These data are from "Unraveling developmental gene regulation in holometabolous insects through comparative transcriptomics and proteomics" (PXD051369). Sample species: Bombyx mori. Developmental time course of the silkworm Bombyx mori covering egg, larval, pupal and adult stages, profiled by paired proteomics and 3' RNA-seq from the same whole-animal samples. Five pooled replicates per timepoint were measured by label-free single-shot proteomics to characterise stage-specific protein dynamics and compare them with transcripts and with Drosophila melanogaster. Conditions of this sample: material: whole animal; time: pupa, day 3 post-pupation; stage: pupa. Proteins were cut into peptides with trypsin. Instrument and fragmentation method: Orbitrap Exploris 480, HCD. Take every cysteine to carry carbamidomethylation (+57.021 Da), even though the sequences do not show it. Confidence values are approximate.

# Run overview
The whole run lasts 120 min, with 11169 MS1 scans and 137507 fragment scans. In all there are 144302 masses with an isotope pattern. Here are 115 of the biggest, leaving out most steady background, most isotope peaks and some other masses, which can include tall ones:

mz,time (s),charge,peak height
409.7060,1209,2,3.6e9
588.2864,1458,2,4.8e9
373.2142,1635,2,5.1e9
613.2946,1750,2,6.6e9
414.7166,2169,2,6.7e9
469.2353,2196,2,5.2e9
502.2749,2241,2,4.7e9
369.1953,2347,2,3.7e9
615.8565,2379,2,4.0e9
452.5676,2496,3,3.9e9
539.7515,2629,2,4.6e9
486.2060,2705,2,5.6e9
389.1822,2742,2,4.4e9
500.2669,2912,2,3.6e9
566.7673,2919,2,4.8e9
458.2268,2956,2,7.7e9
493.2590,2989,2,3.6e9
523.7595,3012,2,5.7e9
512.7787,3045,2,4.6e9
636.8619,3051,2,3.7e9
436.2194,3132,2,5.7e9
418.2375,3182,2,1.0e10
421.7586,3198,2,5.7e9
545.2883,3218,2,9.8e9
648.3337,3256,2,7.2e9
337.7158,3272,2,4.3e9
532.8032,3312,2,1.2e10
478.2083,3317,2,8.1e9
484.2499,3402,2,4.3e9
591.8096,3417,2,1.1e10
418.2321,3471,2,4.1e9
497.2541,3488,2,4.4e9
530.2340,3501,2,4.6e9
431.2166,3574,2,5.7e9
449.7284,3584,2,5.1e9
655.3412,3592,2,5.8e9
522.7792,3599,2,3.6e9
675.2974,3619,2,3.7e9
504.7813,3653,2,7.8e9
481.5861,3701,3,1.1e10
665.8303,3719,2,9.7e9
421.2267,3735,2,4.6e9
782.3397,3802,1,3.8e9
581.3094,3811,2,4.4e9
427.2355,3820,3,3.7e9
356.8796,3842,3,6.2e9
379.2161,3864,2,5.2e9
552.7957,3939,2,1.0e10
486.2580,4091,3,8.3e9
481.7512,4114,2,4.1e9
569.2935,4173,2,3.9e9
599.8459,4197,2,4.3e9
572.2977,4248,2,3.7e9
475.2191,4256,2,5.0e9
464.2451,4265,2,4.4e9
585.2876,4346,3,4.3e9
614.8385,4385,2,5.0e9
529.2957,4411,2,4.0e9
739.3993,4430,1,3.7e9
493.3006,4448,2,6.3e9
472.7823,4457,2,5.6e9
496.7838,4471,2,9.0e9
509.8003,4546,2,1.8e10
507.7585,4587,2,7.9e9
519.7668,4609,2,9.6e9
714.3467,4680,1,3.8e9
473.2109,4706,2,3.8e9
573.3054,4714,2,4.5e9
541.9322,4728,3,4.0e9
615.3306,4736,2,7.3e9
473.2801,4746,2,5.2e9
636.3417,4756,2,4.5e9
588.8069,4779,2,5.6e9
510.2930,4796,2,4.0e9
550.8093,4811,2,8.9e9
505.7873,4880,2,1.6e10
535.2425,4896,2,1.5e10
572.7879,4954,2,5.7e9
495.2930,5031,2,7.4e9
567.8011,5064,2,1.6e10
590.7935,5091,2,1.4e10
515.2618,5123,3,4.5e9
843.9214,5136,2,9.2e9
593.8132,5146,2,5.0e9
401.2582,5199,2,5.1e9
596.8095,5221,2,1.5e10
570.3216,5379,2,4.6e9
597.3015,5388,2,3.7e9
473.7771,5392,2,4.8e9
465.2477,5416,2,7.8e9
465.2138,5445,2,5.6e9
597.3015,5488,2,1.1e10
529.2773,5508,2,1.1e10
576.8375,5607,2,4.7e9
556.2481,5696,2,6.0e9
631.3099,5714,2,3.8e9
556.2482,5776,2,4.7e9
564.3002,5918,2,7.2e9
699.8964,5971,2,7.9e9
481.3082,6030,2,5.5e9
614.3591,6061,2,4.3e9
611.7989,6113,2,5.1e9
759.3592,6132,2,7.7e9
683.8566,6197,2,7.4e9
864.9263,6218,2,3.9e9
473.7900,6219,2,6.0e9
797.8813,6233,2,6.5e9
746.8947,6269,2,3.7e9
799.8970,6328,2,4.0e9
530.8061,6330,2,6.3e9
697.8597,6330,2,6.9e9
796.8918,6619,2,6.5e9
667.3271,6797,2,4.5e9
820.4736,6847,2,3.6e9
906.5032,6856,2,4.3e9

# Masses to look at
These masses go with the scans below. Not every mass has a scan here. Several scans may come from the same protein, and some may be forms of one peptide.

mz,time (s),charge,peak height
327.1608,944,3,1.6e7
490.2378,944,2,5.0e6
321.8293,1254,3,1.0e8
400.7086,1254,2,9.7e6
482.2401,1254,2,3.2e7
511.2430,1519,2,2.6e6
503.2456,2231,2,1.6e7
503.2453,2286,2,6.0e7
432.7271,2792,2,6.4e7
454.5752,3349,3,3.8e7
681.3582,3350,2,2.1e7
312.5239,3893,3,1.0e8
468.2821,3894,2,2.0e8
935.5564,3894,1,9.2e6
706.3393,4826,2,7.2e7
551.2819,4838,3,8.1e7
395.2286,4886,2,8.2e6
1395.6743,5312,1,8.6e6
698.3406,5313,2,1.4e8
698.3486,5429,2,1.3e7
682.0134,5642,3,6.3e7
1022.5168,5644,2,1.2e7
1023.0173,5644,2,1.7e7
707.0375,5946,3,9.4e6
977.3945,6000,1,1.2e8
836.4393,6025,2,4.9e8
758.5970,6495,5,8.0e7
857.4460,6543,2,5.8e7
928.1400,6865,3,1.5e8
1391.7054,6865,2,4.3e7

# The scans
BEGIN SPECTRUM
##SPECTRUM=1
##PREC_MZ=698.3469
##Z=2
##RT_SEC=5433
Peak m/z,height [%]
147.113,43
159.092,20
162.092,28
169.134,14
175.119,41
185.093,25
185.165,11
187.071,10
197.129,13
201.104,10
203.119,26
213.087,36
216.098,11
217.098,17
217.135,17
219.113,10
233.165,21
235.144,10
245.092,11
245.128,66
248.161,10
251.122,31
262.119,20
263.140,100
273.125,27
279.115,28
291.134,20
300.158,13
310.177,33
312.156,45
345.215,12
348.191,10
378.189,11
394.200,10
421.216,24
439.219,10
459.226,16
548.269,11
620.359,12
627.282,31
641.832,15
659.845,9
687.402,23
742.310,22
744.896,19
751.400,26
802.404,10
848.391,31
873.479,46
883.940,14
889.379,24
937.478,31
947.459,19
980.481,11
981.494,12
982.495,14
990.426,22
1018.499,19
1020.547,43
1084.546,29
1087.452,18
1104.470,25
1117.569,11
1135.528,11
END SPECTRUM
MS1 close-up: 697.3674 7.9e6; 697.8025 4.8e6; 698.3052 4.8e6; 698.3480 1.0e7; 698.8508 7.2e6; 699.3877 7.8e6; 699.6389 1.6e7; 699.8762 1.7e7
Candidate: FMVAVGGWAEGGSK - 0.90
From: chitinase (693039, Q9GQC4)
Ions assigned:
147.11  y(1)
159.09  immonium W
251.12  a(2)
279.12  b(2)
348.19  y(4)
378.19  b(3)
459.23  y(5)-H2O
548.27  y(6)
848.39  y(9)
947.46  y(10)
1018.50  y(11)
1117.57  y(12)

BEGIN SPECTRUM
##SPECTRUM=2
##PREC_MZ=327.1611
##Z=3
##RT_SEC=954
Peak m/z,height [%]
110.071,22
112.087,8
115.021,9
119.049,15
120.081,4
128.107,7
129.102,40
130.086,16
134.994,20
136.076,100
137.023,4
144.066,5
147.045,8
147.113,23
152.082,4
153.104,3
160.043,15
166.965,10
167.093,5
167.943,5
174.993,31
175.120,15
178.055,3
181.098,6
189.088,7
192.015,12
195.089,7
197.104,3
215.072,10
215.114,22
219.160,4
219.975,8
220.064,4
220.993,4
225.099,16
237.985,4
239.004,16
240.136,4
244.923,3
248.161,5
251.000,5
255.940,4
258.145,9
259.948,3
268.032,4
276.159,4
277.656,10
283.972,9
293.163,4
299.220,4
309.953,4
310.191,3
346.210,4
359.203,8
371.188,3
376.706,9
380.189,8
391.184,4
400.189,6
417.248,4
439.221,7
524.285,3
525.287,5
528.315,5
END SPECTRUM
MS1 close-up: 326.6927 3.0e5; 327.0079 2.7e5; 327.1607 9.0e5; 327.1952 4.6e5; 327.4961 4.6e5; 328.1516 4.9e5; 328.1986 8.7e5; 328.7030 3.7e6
Candidate: YSHM[Oxidation]VAQK - 0.75 / other - 0.25
From: chitinase (693039, Q9GQC4), if the peptide is right
Ions assigned:
110.07  immonium H
129.10  y(1)-H2O
130.09  y(1)-NH3
136.08  immonium Y
147.11  y(1)
258.15  y(2)-NH3
346.21  y(3)
400.19  y(7)-NH3^2
528.32  y(5)-CH4SO

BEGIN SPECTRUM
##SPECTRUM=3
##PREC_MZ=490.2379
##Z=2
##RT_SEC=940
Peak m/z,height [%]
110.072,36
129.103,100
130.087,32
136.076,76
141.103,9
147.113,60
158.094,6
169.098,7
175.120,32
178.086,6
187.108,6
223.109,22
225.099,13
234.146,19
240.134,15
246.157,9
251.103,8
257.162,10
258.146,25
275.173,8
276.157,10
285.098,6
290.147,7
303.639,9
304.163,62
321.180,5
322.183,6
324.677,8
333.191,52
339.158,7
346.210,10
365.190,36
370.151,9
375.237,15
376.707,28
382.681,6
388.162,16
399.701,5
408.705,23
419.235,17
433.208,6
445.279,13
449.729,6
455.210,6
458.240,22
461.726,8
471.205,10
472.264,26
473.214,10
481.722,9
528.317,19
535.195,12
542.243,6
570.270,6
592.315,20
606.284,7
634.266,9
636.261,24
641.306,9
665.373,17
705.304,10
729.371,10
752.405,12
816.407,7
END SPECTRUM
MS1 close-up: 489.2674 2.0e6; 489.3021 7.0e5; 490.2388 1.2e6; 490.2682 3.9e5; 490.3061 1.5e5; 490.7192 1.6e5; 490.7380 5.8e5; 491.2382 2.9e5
Candidate: YSHM[Oxidation]VAQK - 0.99
From: chitinase (693039, Q9GQC4)
Ions assigned:
110.07  immonium H
129.10  y(1)-H2O
130.09  y(1)-NH3
136.08  immonium Y
147.11  y(1)
223.11  a(2)
225.10  internal SH
251.10  b(2)
257.16  y(2)-H2O
258.15  y(2)-NH3
275.17  y(2)
333.19  y(6)-CH4SO^2
346.21  y(3)
365.19  y(6)^2
370.15  b(3)-H2O
376.71  y(7)-CH4SO^2
388.16  b(3)
399.70  y(7)-H2O^2
408.71  y(7)^2
445.28  y(4)
455.21  internal HM[Oxidation]VA
458.24  prec-CH4SO^2
471.21  internal SHM[Oxidation]V
481.72  prec-NH3^2
528.32  y(5)-CH4SO
535.20  b(4)
570.27  b(5)-CH4SO
592.32  y(5)
634.27  b(5)
641.31  b(6)-CH4SO
665.37  y(6)-CH4SO
705.30  b(6)
729.37  y(6)
752.41  y(7)-CH4SO
816.41  y(7)

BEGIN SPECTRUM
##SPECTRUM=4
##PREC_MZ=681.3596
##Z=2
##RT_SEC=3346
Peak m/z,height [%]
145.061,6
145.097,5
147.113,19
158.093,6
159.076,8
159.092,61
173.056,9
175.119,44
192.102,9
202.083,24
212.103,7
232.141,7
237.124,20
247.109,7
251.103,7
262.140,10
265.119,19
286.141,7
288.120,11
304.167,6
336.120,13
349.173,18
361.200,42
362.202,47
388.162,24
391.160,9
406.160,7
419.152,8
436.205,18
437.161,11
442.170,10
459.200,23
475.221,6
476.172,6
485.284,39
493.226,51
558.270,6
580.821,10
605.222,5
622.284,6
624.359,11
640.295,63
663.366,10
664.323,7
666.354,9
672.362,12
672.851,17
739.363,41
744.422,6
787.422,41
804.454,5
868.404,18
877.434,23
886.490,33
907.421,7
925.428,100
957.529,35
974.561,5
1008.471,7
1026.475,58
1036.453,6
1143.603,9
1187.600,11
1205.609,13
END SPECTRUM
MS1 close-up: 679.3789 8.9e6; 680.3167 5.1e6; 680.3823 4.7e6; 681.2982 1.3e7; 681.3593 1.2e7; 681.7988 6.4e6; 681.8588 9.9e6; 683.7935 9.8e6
Candidate: SNWAVYRPGVGR - 0.99
From: chitinase (693039, Q9GQC4)
Ions assigned:
158.09  y(1)-NH3
159.09  immonium W
175.12  y(1)
202.08  b(2)
232.14  y(2)
388.16  b(3)
442.17  b(4)-NH3
459.20  b(4)
485.28  y(5)
558.27  b(5)
580.82  y(10)^2
624.36  y(6)-NH3
672.85  prec-NH3^2
787.42  y(7)-NH3
804.45  y(7)
877.43  b(7)
886.49  y(8)-NH3
957.53  y(9)-NH3
974.56  y(9)
1143.60  y(10)-NH3
1187.60  b(11)

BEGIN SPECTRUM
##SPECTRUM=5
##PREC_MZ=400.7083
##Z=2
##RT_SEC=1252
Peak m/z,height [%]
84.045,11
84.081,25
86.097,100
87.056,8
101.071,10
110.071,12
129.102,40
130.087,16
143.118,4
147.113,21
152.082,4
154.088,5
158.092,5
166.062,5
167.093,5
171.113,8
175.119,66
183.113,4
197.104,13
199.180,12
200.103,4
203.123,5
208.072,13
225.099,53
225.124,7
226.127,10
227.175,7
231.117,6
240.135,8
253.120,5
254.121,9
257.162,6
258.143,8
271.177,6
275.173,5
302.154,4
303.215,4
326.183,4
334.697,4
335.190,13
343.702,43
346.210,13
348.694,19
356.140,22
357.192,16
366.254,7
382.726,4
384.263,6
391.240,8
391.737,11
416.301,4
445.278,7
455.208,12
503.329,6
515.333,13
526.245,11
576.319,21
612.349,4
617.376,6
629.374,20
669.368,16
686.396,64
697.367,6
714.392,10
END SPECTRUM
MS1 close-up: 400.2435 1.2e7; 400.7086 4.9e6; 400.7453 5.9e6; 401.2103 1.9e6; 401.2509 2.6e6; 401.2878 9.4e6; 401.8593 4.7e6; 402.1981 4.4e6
Against scan 3, this peptide measures about 179.06 Da lighter. Recurring here: that scan's y(1), y(2), y(3) and y(4). Moved by the same mass: that scan's b(4) to 356.14 (b(3) here), b(5) to 455.21 (b(4) here), b(6) to 526.25 (b(5) here).
Candidate: SHMVAQK - 0.99
From: chitinase (693039, Q9GQC4)
Ions assigned:
84.05  immonium Q-NH3
84.08  immonium K-NH3
101.07  immonium Q
110.07  immonium H
129.10  y(1)-H2O
130.09  y(1)-NH3
147.11  y(1)
197.10  a(2)
225.10  b(2)
257.16  y(2)-H2O
258.14  y(2)-NH3
275.17  y(2)
302.15  internal MVA
346.21  y(3)
356.14  b(3)
357.19  y(6)^2
445.28  y(4)
455.21  b(4)
526.25  b(5)
576.32  y(5)

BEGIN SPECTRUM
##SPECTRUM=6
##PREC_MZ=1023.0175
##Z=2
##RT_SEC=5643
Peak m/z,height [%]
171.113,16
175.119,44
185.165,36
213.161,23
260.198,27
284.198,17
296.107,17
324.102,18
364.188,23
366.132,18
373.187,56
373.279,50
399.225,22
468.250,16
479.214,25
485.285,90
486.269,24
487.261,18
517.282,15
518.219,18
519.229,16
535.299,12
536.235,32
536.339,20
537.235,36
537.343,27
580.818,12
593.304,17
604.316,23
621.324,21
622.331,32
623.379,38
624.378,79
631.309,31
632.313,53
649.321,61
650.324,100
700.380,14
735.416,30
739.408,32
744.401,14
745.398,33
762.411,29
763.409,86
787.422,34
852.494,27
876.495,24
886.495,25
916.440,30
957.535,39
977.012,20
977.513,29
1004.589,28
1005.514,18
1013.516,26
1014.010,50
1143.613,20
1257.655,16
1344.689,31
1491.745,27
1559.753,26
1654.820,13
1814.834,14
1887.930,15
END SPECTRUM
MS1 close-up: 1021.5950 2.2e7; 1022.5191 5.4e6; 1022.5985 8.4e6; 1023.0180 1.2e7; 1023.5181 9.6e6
Candidate: IVCYFSNWAVYRPGVGR isolated at M+1 - 0.90
From: chitinase (693039, Q9GQC4)
Ions assigned:
175.12  y(1)
185.17  a(2)
213.16  b(2)
373.19  b(3)
485.29  y(5)
580.82  y(10)^2
787.42  y(7)-NH3
886.50  y(8)-NH3
916.44  y(15)^2
957.54  y(9)-NH3
1013.52  prec-H2O^2
1014.01  prec-NH3^2
1143.61  y(10)-NH3
1257.66  y(11)-NH3
1344.69  y(12)-NH3
1491.75  y(13)-NH3
1559.75  b(12)
1654.82  y(14)-NH3
1814.83  y(15)-NH3

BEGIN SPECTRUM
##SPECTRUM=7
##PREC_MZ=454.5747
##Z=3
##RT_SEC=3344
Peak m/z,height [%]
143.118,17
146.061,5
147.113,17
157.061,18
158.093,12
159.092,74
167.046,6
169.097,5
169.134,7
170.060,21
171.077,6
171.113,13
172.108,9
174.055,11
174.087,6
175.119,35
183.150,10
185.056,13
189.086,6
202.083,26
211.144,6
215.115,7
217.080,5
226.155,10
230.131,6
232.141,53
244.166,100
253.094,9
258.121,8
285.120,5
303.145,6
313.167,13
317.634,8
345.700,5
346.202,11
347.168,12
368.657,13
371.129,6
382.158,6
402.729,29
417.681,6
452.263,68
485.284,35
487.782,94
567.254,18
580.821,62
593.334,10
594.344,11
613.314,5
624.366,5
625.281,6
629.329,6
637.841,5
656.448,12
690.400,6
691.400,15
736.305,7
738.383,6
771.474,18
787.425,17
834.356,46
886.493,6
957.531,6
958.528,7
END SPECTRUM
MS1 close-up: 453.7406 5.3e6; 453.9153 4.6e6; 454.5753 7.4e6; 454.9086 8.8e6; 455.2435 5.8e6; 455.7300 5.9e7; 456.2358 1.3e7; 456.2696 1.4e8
The same neutral mass as scan 4, at another charge and at about the same time. The peaks in common include scan 4's b(2), y(1), y(2), y(5) and y(10)^2.
Candidate: SNWAVYRPGVGR - 0.99
From: chitinase (693039, Q9GQC4)
Ions assigned:
143.12  internal AV-CO
158.09  y(1)-NH3
159.09  immonium W
171.11  internal AV
174.09  a(2)
175.12  y(1)
185.06  b(2)-NH3
202.08  b(2)
215.12  y(2)-NH3
232.14  y(2)
402.73  y(7)^2
452.26  y(8)^2
485.28  y(5)
487.78  y(9)^2
580.82  y(10)^2
624.37  y(6)-NH3
629.33  y(11)-NH3^2
637.84  y(11)^2
787.43  y(7)-NH3
886.49  y(8)-NH3
957.53  y(9)-NH3
958.53  y(9)-NH3 M+1

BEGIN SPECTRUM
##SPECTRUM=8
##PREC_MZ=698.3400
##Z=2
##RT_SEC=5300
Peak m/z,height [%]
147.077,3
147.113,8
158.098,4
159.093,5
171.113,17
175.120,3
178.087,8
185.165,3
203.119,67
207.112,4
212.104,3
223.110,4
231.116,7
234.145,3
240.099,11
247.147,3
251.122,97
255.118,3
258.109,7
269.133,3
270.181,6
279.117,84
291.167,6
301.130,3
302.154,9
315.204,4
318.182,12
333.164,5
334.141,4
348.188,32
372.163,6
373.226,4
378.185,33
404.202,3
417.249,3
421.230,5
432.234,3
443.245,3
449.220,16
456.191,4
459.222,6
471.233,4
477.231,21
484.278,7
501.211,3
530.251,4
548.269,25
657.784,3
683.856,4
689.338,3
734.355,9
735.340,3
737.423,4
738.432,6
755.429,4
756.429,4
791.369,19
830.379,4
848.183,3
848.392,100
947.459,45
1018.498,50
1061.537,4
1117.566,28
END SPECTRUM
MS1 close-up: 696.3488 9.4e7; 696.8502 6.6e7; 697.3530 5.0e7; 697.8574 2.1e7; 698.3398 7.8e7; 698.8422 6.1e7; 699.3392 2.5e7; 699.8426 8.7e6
The same precursor as scan 1, but 2 min earlier. Shared peaks include scan 1's b(3), y(1), y(4), y(6), y(9), y(10), y(11) and y(12).
Candidate: FMVAVGGWAEGGSK - 0.99
From: chitinase (693039, Q9GQC4)
Ions assigned:
147.11  y(1)
159.09  immonium W
171.11  internal VA
231.12  internal MV
234.15  y(2)
240.10  internal AEG-H2O
251.12  a(2)
258.11  internal AEG
270.18  internal VAV
279.12  b(2)
291.17  y(3)
301.13  internal GGW
302.15  internal MVA
348.19  y(4)
378.19  b(3)
421.23  a(4)
449.22  b(4)
459.22  y(5)-H2O
477.23  y(5)
548.27  y(6)
689.34  prec-H2O^2
791.37  y(8)
830.38  y(9)-H2O
848.39  y(9)
947.46  y(10)
1018.50  y(11)
1117.57  y(12)

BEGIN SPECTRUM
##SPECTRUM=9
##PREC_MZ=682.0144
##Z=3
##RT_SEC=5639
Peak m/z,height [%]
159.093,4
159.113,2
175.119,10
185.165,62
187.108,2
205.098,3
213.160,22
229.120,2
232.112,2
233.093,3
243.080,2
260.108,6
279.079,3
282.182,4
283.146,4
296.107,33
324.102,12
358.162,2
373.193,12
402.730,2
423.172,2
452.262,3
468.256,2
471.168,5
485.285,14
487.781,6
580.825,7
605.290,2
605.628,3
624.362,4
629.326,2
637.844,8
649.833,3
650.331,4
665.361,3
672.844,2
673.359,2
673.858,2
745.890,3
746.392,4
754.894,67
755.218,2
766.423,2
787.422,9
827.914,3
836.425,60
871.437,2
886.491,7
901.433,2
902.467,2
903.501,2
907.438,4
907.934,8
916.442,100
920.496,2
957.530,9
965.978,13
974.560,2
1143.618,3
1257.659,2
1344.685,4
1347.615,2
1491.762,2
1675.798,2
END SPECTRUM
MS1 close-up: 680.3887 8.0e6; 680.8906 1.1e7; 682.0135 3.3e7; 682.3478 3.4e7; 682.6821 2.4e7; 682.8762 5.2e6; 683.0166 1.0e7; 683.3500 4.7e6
Against scan 4, the neutral mass is about 682.32 Da heavier. The peaks in common include that scan's y(1), y(5), y(9) and y(10)^2.
Candidate: IVCYFSNWAVYRPGVGR - 0.99
From: chitinase (693039, Q9GQC4)
Ions assigned:
159.09  immonium W
175.12  y(1)
185.17  a(2)
213.16  b(2)
232.11  internal VC-CO
260.11  internal VC
296.11  internal CY-CO
324.10  internal CY
373.19  b(3)
402.73  y(7)^2
423.17  internal VCY
452.26  y(8)^2
468.26  y(5)-NH3
471.17  internal CYF
485.29  y(5)
487.78  y(9)^2
580.83  y(10)^2
624.36  y(6)-NH3
629.33  y(11)-NH3^2
637.84  y(11)^2
672.84  y(12)-NH3^2
745.89  y(13)-H2O^2
746.39  y(13)-H2O^2 M+1
754.89  y(13)^2
787.42  y(7)-NH3
827.91  y(14)-NH3^2
836.43  y(14)^2
886.49  y(8)-NH3
907.44  y(15)-H2O^2
907.93  y(15)-NH3^2
916.44  y(15)^2
957.53  y(9)-NH3
965.98  y(16)^2
974.56  y(9)
1143.62  y(10)-NH3
1257.66  y(11)-NH3
1344.69  y(12)-NH3
1491.76  y(13)-NH3

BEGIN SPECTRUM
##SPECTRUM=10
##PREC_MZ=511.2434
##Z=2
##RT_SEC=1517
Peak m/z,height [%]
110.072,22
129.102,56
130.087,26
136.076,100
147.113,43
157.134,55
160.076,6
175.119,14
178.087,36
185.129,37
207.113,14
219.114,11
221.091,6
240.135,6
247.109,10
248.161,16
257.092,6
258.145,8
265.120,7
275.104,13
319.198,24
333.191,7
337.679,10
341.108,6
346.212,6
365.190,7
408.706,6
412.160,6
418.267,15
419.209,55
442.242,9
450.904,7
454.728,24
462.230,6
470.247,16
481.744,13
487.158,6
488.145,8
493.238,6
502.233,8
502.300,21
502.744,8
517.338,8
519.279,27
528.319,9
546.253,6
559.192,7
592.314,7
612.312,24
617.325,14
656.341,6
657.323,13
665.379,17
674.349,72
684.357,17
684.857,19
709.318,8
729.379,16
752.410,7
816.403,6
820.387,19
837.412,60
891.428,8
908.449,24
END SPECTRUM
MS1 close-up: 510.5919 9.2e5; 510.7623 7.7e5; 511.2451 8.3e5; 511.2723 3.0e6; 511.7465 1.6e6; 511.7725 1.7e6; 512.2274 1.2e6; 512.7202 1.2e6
Relative to scan 3, this peptide measures about 42.01 Da heavier. The peaks in common include scan 3's y(1), y(3), y(5), y(6), y(6)^2, y(7) and y(7)^2.
Candidate: [Acetyl]-YSHM[Oxidation]VAQK - 0.85 / other - 0.15
From: chitinase (693039, Q9GQC4)
Ions assigned:
110.07  immonium H
129.10  y(1)-H2O
130.09  y(1)-NH3
136.08  immonium Y
147.11  y(1)
178.09  a(1)
258.15  y(2)-NH3
265.12  a(2)
275.10  b(2)-H2O
333.19  y(6)-CH4SO^2
346.21  y(3)
365.19  y(6)^2
408.71  y(7)^2
412.16  b(3)-H2O
528.32  y(5)-CH4SO
592.31  y(5)
665.38  y(6)-CH4SO
729.38  y(6)
752.41  y(7)-CH4SO
816.40  y(7)

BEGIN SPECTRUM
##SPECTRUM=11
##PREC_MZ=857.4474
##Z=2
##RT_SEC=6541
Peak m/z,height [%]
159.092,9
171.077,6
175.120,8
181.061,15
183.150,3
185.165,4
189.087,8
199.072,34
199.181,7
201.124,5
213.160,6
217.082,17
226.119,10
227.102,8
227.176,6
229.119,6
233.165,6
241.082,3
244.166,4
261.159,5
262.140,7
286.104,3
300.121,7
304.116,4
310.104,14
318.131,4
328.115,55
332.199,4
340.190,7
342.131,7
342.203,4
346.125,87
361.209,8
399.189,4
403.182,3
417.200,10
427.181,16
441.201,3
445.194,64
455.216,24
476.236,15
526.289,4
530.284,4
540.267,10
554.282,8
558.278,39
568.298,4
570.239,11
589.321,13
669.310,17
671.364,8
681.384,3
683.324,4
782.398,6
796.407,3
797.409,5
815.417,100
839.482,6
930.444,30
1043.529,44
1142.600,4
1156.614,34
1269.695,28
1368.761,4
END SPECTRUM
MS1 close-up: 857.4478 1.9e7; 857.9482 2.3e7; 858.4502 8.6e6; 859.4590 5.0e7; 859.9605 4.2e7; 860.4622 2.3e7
Candidate: [Acetyl]-SSEVLIIDPELDVDK - 0.90
From: chitinase (693039, Q9GQC4)
Ions assigned:
185.17  internal VL-CO
189.09  a(2)
199.07  b(2)-H2O
199.18  internal LI-CO
201.12  internal EV-CO
213.16  internal VL
217.08  b(2)
227.10  internal PE
227.18  internal LI
229.12  internal EV
262.14  y(2)
318.13  a(3)
328.12  b(3)-H2O
340.19  internal PEL
342.13  internal DPE
342.20  internal EVL
346.13  b(3)
361.21  y(3)
417.20  a(4)
427.18  b(4)-H2O
445.19  b(4)
455.22  internal IDPE
476.24  y(4)
530.28  a(5)
540.27  b(5)-H2O
554.28  internal PELDV
558.28  b(5)
589.32  y(5)
669.31  internal PELDVD
671.36  b(6)
797.41  y(7)-H2O
815.42  y(7)
930.44  y(8)
1043.53  y(9)
1156.61  y(10)
1269.70  y(11)
1368.76  y(12)

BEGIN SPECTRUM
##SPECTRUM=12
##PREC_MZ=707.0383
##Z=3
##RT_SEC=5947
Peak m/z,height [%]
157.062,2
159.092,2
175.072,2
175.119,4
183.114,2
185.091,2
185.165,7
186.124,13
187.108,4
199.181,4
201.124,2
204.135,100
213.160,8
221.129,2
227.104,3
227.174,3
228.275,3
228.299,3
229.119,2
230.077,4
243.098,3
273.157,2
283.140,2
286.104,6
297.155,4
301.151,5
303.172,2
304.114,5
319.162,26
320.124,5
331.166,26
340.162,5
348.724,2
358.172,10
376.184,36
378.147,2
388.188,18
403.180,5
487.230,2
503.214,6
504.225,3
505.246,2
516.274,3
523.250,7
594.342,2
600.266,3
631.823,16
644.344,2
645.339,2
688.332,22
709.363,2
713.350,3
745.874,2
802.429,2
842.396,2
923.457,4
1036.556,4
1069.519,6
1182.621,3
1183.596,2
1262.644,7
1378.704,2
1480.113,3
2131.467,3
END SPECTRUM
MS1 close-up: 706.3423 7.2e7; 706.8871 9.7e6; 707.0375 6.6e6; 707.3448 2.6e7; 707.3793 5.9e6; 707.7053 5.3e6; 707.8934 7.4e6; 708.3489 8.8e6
Candidate: SSEVLIIDPELDVDKSGFR - 0.90
From: chitinase (693039, Q9GQC4)
Ions assigned:
157.06  b(2)-H2O
175.07  b(2)
175.12  y(1)
286.10  b(3)-H2O
304.11  b(3)
403.18  b(4)
516.27  b(5)
594.34  y(5)
631.82  y(11)^2
709.36  y(6)
745.87  y(13)^2
802.43  y(14)^2
923.46  y(8)
1036.56  y(9)
1262.64  y(11)

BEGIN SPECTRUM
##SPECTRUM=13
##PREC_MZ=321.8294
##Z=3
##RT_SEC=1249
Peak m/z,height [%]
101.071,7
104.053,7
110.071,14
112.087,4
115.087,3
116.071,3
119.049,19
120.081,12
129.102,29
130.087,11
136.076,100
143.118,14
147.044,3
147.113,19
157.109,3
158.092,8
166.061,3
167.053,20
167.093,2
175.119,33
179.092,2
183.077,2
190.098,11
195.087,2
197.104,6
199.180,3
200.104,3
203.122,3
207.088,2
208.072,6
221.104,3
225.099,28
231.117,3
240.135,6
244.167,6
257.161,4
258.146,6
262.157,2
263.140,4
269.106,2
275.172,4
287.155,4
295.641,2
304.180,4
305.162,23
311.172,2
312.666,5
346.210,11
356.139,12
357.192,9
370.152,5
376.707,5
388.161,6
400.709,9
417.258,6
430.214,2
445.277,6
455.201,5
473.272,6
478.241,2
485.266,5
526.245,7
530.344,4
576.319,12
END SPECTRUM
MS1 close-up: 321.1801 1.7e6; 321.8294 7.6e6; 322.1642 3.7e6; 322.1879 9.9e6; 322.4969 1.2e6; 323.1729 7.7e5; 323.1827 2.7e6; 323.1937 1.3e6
Compared with scan 3, this peptide measures about 15.99 Da lighter. The peaks in common include scan 3's b(3), y(1), y(2), y(3) and y(4). Shifted by that mass, divided by the ion's charge: scan 3's y(5) to 576.32, y(6)^2 to 357.19, y(7)^2 to 400.71.
Candidate: YSHMVAQK - 0.99
From: chitinase (693039, Q9GQC4)
Ions assigned:
101.07  immonium Q
104.05  immonium M
110.07  immonium H
129.10  y(1)-H2O
130.09  y(1)-NH3
136.08  immonium Y
147.11  y(1)
257.16  y(2)-H2O
258.15  y(2)-NH3
275.17  y(2)
346.21  y(3)
356.14  internal SHM
357.19  y(6)^2
370.15  b(3)-H2O
388.16  b(3)
400.71  y(7)^2
430.21  internal MVAQ
445.28  y(4)
576.32  y(5)

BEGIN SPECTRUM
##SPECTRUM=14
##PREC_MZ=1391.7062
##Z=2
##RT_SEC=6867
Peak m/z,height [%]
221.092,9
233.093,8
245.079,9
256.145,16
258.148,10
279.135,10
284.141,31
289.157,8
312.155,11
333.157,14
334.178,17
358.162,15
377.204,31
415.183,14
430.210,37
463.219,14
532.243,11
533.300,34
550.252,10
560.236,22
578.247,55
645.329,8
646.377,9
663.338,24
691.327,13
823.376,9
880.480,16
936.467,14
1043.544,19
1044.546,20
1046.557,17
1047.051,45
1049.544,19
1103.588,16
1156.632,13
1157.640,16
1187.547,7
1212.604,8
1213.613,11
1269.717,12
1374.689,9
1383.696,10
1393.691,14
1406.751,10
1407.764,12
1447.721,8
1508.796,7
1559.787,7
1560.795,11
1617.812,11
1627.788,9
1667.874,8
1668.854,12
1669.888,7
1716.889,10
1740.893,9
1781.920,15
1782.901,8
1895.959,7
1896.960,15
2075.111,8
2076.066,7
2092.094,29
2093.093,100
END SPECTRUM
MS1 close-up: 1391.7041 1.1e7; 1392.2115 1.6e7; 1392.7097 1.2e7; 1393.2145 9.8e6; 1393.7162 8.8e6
Candidate: YGIEDIPVDLCTHLIYSFIGVTEK - 0.99
From: chitinase (693039, Q9GQC4)
Ions assigned:
221.09  b(2)
258.15  y(2)-H2O
312.16  internal PVD
334.18  b(3)
358.16  internal IED
377.20  y(3)
415.18  internal GIED
463.22  b(4)
533.30  y(5)
550.25  a(5)
560.24  b(5)-H2O
578.25  b(5)
646.38  y(6)
663.34  a(6)
691.33  b(6)
880.48  y(8)
1043.54  y(9)
1044.55  y(9) M+1
1046.56  y(18)^2
1156.63  y(10)
1157.64  y(10) M+1
1269.72  y(11)
1406.75  y(12)
1407.76  y(12) M+1
1667.87  y(14)
1895.96  y(16)
1896.96  y(16) M+1
2092.09  y(18)

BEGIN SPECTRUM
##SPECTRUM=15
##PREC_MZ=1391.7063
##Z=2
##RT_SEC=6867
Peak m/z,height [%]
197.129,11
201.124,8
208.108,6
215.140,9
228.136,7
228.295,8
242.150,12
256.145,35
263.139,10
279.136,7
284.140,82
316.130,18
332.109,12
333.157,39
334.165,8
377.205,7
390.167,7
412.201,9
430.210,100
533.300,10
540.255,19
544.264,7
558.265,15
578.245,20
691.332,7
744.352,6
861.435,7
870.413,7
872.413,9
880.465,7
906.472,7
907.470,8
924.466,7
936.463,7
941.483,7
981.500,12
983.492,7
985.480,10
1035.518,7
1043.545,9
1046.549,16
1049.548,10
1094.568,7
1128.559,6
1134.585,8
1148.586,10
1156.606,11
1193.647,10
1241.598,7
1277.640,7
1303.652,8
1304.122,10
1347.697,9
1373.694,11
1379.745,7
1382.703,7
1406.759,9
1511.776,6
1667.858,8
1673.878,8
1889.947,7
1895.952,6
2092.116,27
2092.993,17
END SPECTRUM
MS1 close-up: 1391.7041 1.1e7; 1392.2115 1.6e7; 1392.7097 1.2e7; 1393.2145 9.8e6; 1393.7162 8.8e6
Same precursor as scan 14 and at about the same time. The peaks in common include that scan's y(8), y(9), y(10), y(12), y(14), y(16), y(18) and y(18)^2.
Candidate: YGIEDIPVDLCTHLIYSFIGVTEK - 0.90
From: chitinase (693039, Q9GQC4)
Ions assigned:
377.21  y(3)
533.30  y(5)
578.25  b(5)
691.33  b(6)
861.44  b(15)-H2O^2
880.47  y(8)
1043.55  y(9)
1046.55  y(18)^2
1094.57  y(19)-NH3^2
1156.61  y(10)
1382.70  prec-H2O^2
1406.76  y(12)
1667.86  y(14)
1895.95  y(16)
2092.12  y(18)

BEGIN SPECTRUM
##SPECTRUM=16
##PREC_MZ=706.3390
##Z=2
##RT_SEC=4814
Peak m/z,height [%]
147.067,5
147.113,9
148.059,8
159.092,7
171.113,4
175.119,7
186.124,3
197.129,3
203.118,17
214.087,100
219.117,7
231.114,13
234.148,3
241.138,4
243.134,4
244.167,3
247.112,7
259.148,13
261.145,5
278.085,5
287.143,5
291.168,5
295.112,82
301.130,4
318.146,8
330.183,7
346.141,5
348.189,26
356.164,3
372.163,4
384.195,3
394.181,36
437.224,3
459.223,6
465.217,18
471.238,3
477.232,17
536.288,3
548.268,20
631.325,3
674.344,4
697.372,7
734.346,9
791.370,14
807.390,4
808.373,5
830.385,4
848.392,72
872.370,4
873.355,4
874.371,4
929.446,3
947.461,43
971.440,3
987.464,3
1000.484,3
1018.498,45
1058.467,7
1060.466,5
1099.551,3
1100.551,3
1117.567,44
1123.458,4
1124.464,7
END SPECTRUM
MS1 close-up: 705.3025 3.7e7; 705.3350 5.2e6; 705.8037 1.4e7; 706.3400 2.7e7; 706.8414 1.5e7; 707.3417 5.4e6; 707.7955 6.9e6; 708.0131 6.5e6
Against scan 1, this peptide measures about 15.98 Da heavier. The peaks in common include scan 1's y(1), y(4), y(6), y(9), y(10), y(11) and y(12). Moved by the same mass: that scan's b(3) to 394.18.
Candidate: FM[Oxidation]VAVGGWAEGGSK - 0.99
From: chitinase (693039, Q9GQC4)
Ions assigned:
147.11  y(1)
159.09  immonium W
171.11  internal VA
219.12  internal M[Oxidation]V-CO
231.11  b(2)-CH4SO
234.15  y(2)
247.11  internal M[Oxidation]V
291.17  y(3)
295.11  b(2)
301.13  internal GGW
318.15  internal M[Oxidation]VA
330.18  b(3)-CH4SO
348.19  y(4)
394.18  b(3)
437.22  a(4)
459.22  y(5)-H2O
465.22  b(4)
477.23  y(5)
548.27  y(6)
674.34  prec-CH4SO^2
734.35  y(7)
791.37  y(8)
830.39  y(9)-H2O
848.39  y(9)
929.45  y(10)-H2O
947.46  y(10)
1000.48  y(11)-H2O
1018.50  y(11)
1099.55  y(12)-H2O
1100.55  y(12)-H2O M+1
1117.57  y(12)

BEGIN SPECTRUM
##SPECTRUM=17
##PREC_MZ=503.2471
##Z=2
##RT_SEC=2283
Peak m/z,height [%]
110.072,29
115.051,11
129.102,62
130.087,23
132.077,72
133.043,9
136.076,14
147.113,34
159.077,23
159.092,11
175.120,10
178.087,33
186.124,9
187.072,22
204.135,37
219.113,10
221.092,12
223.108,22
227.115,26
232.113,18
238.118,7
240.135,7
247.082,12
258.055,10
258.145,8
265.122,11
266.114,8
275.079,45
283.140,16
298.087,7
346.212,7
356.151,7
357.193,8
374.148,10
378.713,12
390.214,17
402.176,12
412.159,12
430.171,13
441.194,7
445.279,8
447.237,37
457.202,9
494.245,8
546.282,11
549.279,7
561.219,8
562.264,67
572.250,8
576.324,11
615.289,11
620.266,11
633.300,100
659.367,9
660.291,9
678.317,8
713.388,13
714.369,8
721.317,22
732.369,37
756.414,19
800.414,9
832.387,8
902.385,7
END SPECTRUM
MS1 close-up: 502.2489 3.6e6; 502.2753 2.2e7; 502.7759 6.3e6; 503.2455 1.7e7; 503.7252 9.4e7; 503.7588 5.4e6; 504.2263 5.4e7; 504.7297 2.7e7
Against scan 10, this peptide measures about 15.99 Da lighter. Recurring here: that scan's y(1) and y(3). Moved by the same mass, divided by the ion's charge: that scan's y(5) to 576.32, y(6) to 713.39, y(6)^2 to 357.19, y(7) to 800.41.
Candidate: [Acetyl]-YSHMVAQK - 0.85 / other - 0.15
From: chitinase (693039, Q9GQC4)
Ions assigned:
110.07  immonium H
129.10  y(1)-H2O
130.09  y(1)-NH3
136.08  immonium Y
147.11  y(1)
178.09  a(1)
258.15  y(2)-NH3
265.12  a(2)
346.21  y(3)
357.19  y(6)^2
402.18  a(3)
412.16  b(3)-H2O
430.17  b(3)
445.28  y(4)
494.25  prec-H2O^2
561.22  b(4)
576.32  y(5)
660.29  b(5)
713.39  y(6)
800.41  y(7)

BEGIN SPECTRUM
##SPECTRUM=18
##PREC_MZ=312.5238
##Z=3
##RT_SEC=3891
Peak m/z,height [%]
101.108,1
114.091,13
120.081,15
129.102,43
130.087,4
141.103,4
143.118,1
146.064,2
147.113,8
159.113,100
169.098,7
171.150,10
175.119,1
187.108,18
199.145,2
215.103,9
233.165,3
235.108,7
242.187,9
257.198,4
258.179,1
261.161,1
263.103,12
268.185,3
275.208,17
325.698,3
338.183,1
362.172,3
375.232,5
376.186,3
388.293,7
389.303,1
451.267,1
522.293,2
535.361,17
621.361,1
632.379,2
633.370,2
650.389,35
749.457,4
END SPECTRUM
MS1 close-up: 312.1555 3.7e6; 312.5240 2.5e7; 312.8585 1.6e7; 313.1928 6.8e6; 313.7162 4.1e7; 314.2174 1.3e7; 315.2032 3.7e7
Candidate: SVVDFLKK - 0.99
From: chitinase (693039, Q9GQC4)
Ions assigned:
101.11  immonium K
120.08  immonium F
129.10  y(1)-H2O
130.09  y(1)-NH3
147.11  y(1)
159.11  a(2)
169.10  b(2)-H2O
171.15  internal VV-CO
187.11  b(2)
199.15  internal VV
215.10  internal VD
233.17  internal FL-CO
235.11  internal DF-CO
242.19  internal LK
257.20  y(2)-H2O
258.18  a(3)
261.16  internal FL
263.10  internal DF
268.19  y(4)^2
275.21  y(2)
325.70  y(5)^2
362.17  internal VDF
375.23  y(6)^2
376.19  internal DFL
388.29  y(3)
535.36  y(4)
632.38  y(5)-H2O
650.39  y(5)
749.46  y(6)

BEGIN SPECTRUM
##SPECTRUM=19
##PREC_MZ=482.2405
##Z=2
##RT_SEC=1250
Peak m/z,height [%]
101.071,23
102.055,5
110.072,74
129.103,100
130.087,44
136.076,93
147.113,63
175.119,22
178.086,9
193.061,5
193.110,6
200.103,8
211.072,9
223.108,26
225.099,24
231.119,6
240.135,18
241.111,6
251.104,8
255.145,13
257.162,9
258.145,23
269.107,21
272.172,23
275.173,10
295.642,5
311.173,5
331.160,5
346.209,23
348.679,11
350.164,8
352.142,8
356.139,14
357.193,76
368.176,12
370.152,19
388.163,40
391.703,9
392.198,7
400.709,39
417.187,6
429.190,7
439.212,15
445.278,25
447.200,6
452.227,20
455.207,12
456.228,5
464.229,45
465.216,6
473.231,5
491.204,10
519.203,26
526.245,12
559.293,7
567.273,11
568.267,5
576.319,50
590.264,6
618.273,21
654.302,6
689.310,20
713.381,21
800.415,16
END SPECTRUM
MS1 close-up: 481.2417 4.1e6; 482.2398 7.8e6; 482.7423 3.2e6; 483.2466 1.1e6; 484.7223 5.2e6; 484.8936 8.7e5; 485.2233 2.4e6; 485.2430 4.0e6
The same neutral mass as scan 13, at another charge and at about the same time. The peaks in common include scan 13's b(3), y(1), y(2), y(3), y(4), y(5), y(6)^2 and y(7)^2.
Candidate: YSHMVAQK - 0.99
From: chitinase (693039, Q9GQC4)
Ions assigned:
101.07  immonium Q
110.07  immonium H
129.10  y(1)-H2O
130.09  y(1)-NH3
136.08  immonium Y
147.11  y(1)
200.10  internal AQ
223.11  a(2)
225.10  internal SH
241.11  internal HM-CO
251.10  b(2)
257.16  y(2)-H2O
258.15  y(2)-NH3
269.11  internal HM
275.17  y(2)
346.21  y(3)
348.68  y(6)-NH3^2
356.14  internal SHM
357.19  y(6)^2
368.18  internal HMV
370.15  b(3)-H2O
388.16  b(3)
391.70  y(7)-H2O^2
392.20  y(7)-NH3^2
400.71  y(7)^2
439.21  internal HMVA
445.28  y(4)
455.21  internal SHMV
473.23  prec-H2O^2
519.20  b(4)
559.29  y(5)-NH3
576.32  y(5)
618.27  b(5)
689.31  b(6)
713.38  y(6)
800.42  y(7)

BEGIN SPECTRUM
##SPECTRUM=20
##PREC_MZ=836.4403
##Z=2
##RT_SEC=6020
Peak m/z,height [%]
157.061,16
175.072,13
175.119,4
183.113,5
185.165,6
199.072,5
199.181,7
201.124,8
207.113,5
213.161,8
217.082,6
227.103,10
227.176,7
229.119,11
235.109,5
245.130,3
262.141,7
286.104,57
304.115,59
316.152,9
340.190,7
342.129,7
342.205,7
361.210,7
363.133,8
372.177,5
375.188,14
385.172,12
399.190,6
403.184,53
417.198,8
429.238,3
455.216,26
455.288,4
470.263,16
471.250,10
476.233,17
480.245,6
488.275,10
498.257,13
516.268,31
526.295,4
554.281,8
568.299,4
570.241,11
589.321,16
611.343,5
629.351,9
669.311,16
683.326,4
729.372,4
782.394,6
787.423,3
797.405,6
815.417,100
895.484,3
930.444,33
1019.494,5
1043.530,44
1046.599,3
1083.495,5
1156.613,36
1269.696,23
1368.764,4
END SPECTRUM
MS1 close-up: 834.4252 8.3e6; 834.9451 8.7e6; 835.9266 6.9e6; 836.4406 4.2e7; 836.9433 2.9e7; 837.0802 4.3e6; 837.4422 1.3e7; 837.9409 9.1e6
Relative to scan 11, the neutral mass is about 42.01 Da lighter. Shared peaks include scan 11's y(4), y(5), y(7), y(8), y(9), y(10), y(11) and y(12). Moved by the same mass: scan 11's b(2) to 175.07, b(3) to 304.12, b(4) to 403.18, b(5) to 516.27, b(6) to 629.35.
Candidate: SSEVLIIDPELDVDK - 0.99
From: chitinase (693039, Q9GQC4)
Ions assigned:
157.06  b(2)-H2O
175.07  b(2)
185.17  internal VL-CO
199.07  internal SE-H2O
199.18  internal LI-CO
201.12  internal EV-CO
213.16  internal VL
217.08  internal SE
227.10  internal PE
227.18  internal LI
229.12  internal EV
262.14  y(2)
286.10  b(3)-H2O
304.12  b(3)
316.15  internal SEV
340.19  internal PEL
342.13  internal DPE
342.21  internal EVL
361.21  y(3)
375.19  a(4)
385.17  b(4)-H2O
403.18  b(4)
429.24  internal SEVL
455.22  internal IDPE
455.29  internal EVLI
476.23  y(4)
488.28  a(5)
498.26  b(5)-H2O
516.27  b(5)
554.28  internal PELDV
589.32  y(5)
611.34  b(6)-H2O
629.35  b(6)
669.31  internal PELDVD
797.41  y(7)-H2O
815.42  y(7)
930.44  y(8)
1043.53  y(9)
1156.61  y(10)
1269.70  y(11)
1368.76  y(12)

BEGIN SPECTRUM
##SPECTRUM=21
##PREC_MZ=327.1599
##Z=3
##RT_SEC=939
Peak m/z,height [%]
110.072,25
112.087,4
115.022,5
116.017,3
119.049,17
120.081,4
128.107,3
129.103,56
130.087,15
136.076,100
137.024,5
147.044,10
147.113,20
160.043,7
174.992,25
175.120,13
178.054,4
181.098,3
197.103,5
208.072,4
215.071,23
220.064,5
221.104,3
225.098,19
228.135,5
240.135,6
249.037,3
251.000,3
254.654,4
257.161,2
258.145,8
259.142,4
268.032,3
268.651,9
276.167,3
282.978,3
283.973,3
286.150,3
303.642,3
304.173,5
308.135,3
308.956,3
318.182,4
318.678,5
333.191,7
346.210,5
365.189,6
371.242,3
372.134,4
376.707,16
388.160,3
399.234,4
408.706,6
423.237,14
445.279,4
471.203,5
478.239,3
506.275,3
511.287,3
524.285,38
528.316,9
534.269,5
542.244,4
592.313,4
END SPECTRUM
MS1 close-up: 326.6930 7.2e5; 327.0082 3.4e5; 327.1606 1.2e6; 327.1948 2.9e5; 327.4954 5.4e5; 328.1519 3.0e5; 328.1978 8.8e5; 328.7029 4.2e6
The same neutral mass as scan 3, at another charge and at about the same time. Recurring here: that scan's b(3), y(1), y(3), y(4), y(5), y(6)^2 and y(7)^2.
Candidate: YSHM[Oxidation]VAQK - 0.99
From: chitinase (693039, Q9GQC4)
Ions assigned:
110.07  immonium H
129.10  y(1)-H2O
130.09  y(1)-NH3
136.08  immonium Y
147.11  y(1)
257.16  y(2)-H2O
258.15  y(2)-NH3
333.19  y(6)-CH4SO^2
346.21  y(3)
365.19  y(6)^2
372.13  internal SHM[Oxidation]
376.71  y(7)-CH4SO^2
388.16  b(3)
408.71  y(7)^2
445.28  y(4)
471.20  b(4)-CH4SO
528.32  y(5)-CH4SO
592.31  y(5)

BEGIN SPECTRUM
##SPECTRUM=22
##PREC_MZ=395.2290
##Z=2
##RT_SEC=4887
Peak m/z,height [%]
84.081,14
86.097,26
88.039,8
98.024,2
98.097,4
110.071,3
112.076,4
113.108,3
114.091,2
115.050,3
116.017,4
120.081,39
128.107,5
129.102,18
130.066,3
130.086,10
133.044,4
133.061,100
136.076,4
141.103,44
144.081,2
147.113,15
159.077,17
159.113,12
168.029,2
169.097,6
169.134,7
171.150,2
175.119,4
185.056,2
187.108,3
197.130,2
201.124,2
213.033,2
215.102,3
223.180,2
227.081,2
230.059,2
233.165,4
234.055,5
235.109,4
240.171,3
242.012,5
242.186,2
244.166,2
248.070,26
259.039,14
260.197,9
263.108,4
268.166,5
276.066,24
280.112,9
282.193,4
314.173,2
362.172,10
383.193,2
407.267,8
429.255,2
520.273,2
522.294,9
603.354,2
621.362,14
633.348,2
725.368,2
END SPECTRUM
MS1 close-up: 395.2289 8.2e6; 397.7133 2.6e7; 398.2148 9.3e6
Candidate: S[Dehydrated]VVDFLK - 0.85 / other - 0.15
From: chitinase (693039, Q9GQC4)
Ions assigned:
84.08  immonium K-NH3
86.10  immonium L/I
88.04  immonium D
120.08  immonium F
129.10  y(1)-H2O
130.09  y(1)-NH3
141.10  a(2)
147.11  y(1)
169.10  b(2)
240.17  a(3)
242.19  y(2)-H2O
260.20  y(2)
268.17  b(3)
314.17  internal VVD
362.17  internal VDF
383.19  b(4)
407.27  y(3)
522.29  y(4)
603.35  y(5)-H2O
621.36  y(5)

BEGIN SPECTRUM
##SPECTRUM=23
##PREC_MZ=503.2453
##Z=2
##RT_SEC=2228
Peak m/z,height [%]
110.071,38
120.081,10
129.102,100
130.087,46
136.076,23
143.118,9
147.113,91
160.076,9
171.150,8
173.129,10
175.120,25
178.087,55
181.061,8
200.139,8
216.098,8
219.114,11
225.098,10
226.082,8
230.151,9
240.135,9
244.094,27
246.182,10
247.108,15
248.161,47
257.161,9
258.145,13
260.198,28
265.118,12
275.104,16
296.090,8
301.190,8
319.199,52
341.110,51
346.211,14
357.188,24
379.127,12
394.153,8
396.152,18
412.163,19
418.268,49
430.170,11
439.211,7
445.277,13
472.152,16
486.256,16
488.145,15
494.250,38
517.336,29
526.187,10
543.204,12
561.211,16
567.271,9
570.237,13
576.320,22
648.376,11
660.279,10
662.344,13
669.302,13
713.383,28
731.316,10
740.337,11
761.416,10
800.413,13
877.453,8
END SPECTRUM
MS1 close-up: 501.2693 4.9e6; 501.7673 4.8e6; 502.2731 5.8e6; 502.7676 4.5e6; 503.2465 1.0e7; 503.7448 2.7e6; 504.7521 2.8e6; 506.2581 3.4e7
Same precursor as scan 17. The peaks in common include that scan's b(5), y(1), y(3), y(4), y(5), y(6), y(6)^2 and y(7).
Candidate: [Acetyl]-YSHMVAQK - 0.85 / other - 0.15
From: chitinase (693039, Q9GQC4)
Ions assigned:
110.07  immonium H
129.10  y(1)-H2O
130.09  y(1)-NH3
136.08  immonium Y
147.11  y(1)
178.09  a(1)
257.16  y(2)-H2O
258.15  y(2)-NH3
265.12  a(2)
275.10  b(2)-H2O
346.21  y(3)
357.19  y(6)^2
412.16  b(3)-H2O
430.17  b(3)
439.21  internal HMVA
445.28  y(4)
543.20  b(4)-H2O
561.21  b(4)
576.32  y(5)
660.28  b(5)
713.38  y(6)
731.32  b(6)
800.41  y(7)

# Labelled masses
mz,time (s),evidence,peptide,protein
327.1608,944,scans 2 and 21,YSHM[Oxidation]VAQK,chitinase (Q9GQC4)
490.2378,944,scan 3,YSHM[Oxidation]VAQK,chitinase (Q9GQC4)
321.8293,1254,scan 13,YSHMVAQK,chitinase (Q9GQC4)
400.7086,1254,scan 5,SHMVAQK,chitinase (Q9GQC4)
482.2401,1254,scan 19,YSHMVAQK,chitinase (Q9GQC4)
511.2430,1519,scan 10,[Acetyl]-YSHM[Oxidation]VAQK,chitinase (Q9GQC4)
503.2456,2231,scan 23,[Acetyl]-YSHMVAQK,chitinase (Q9GQC4)
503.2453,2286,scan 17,[Acetyl]-YSHMVAQK,chitinase (Q9GQC4)
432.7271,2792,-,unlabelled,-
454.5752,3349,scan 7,SNWAVYRPGVGR,chitinase (Q9GQC4)
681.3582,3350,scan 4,SNWAVYRPGVGR,chitinase (Q9GQC4)
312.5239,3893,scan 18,SVVDFLKK,chitinase (Q9GQC4)
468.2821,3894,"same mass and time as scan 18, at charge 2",SVVDFLKK,chitinase (Q9GQC4)
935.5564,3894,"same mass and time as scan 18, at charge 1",SVVDFLKK,chitinase (Q9GQC4)
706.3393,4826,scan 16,FM[Oxidation]VAVGGWAEGGSK,chitinase (Q9GQC4)
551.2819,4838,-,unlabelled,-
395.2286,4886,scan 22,S[Dehydrated]VVDFLK,chitinase (Q9GQC4)
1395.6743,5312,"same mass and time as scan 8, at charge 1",FMVAVGGWAEGGSK,chitinase (Q9GQC4)
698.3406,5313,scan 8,FMVAVGGWAEGGSK,chitinase (Q9GQC4)
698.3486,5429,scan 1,FMVAVGGWAEGGSK,chitinase (Q9GQC4)
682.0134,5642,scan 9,IVCYFSNWAVYRPGVGR,chitinase (Q9GQC4)
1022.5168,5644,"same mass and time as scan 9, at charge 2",IVCYFSNWAVYRPGVGR,chitinase (Q9GQC4)
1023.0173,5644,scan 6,IVCYFSNWAVYRPGVGR isolated at M+1,chitinase (Q9GQC4)
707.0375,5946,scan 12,SSEVLIIDPELDVDKSGFR,chitinase (Q9GQC4)
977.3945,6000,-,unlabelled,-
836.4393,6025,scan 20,SSEVLIIDPELDVDK,chitinase (Q9GQC4)
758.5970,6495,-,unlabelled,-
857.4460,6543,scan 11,[Acetyl]-SSEVLIIDPELDVDK,chitinase (Q9GQC4)
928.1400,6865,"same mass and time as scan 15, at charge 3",YGIEDIPVDLCTHLIYSFIGVTEK,chitinase (Q9GQC4)
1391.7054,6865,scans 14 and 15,YGIEDIPVDLCTHLIYSFIGVTEK,chitinase (Q9GQC4)

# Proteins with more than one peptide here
- Scans 1, 3, 4, 5, 6, 7, 8, 9, 10, 11, 12, 13, 14, 15, 16, 17, 18, 19, 20, 21, 22 and 23: 10 peptides of chitinase (693039, Q9GQC4). These scans cover residues 27-86, 100-121 and 130-137 of its 544 residues. Scan 2 may belong here too.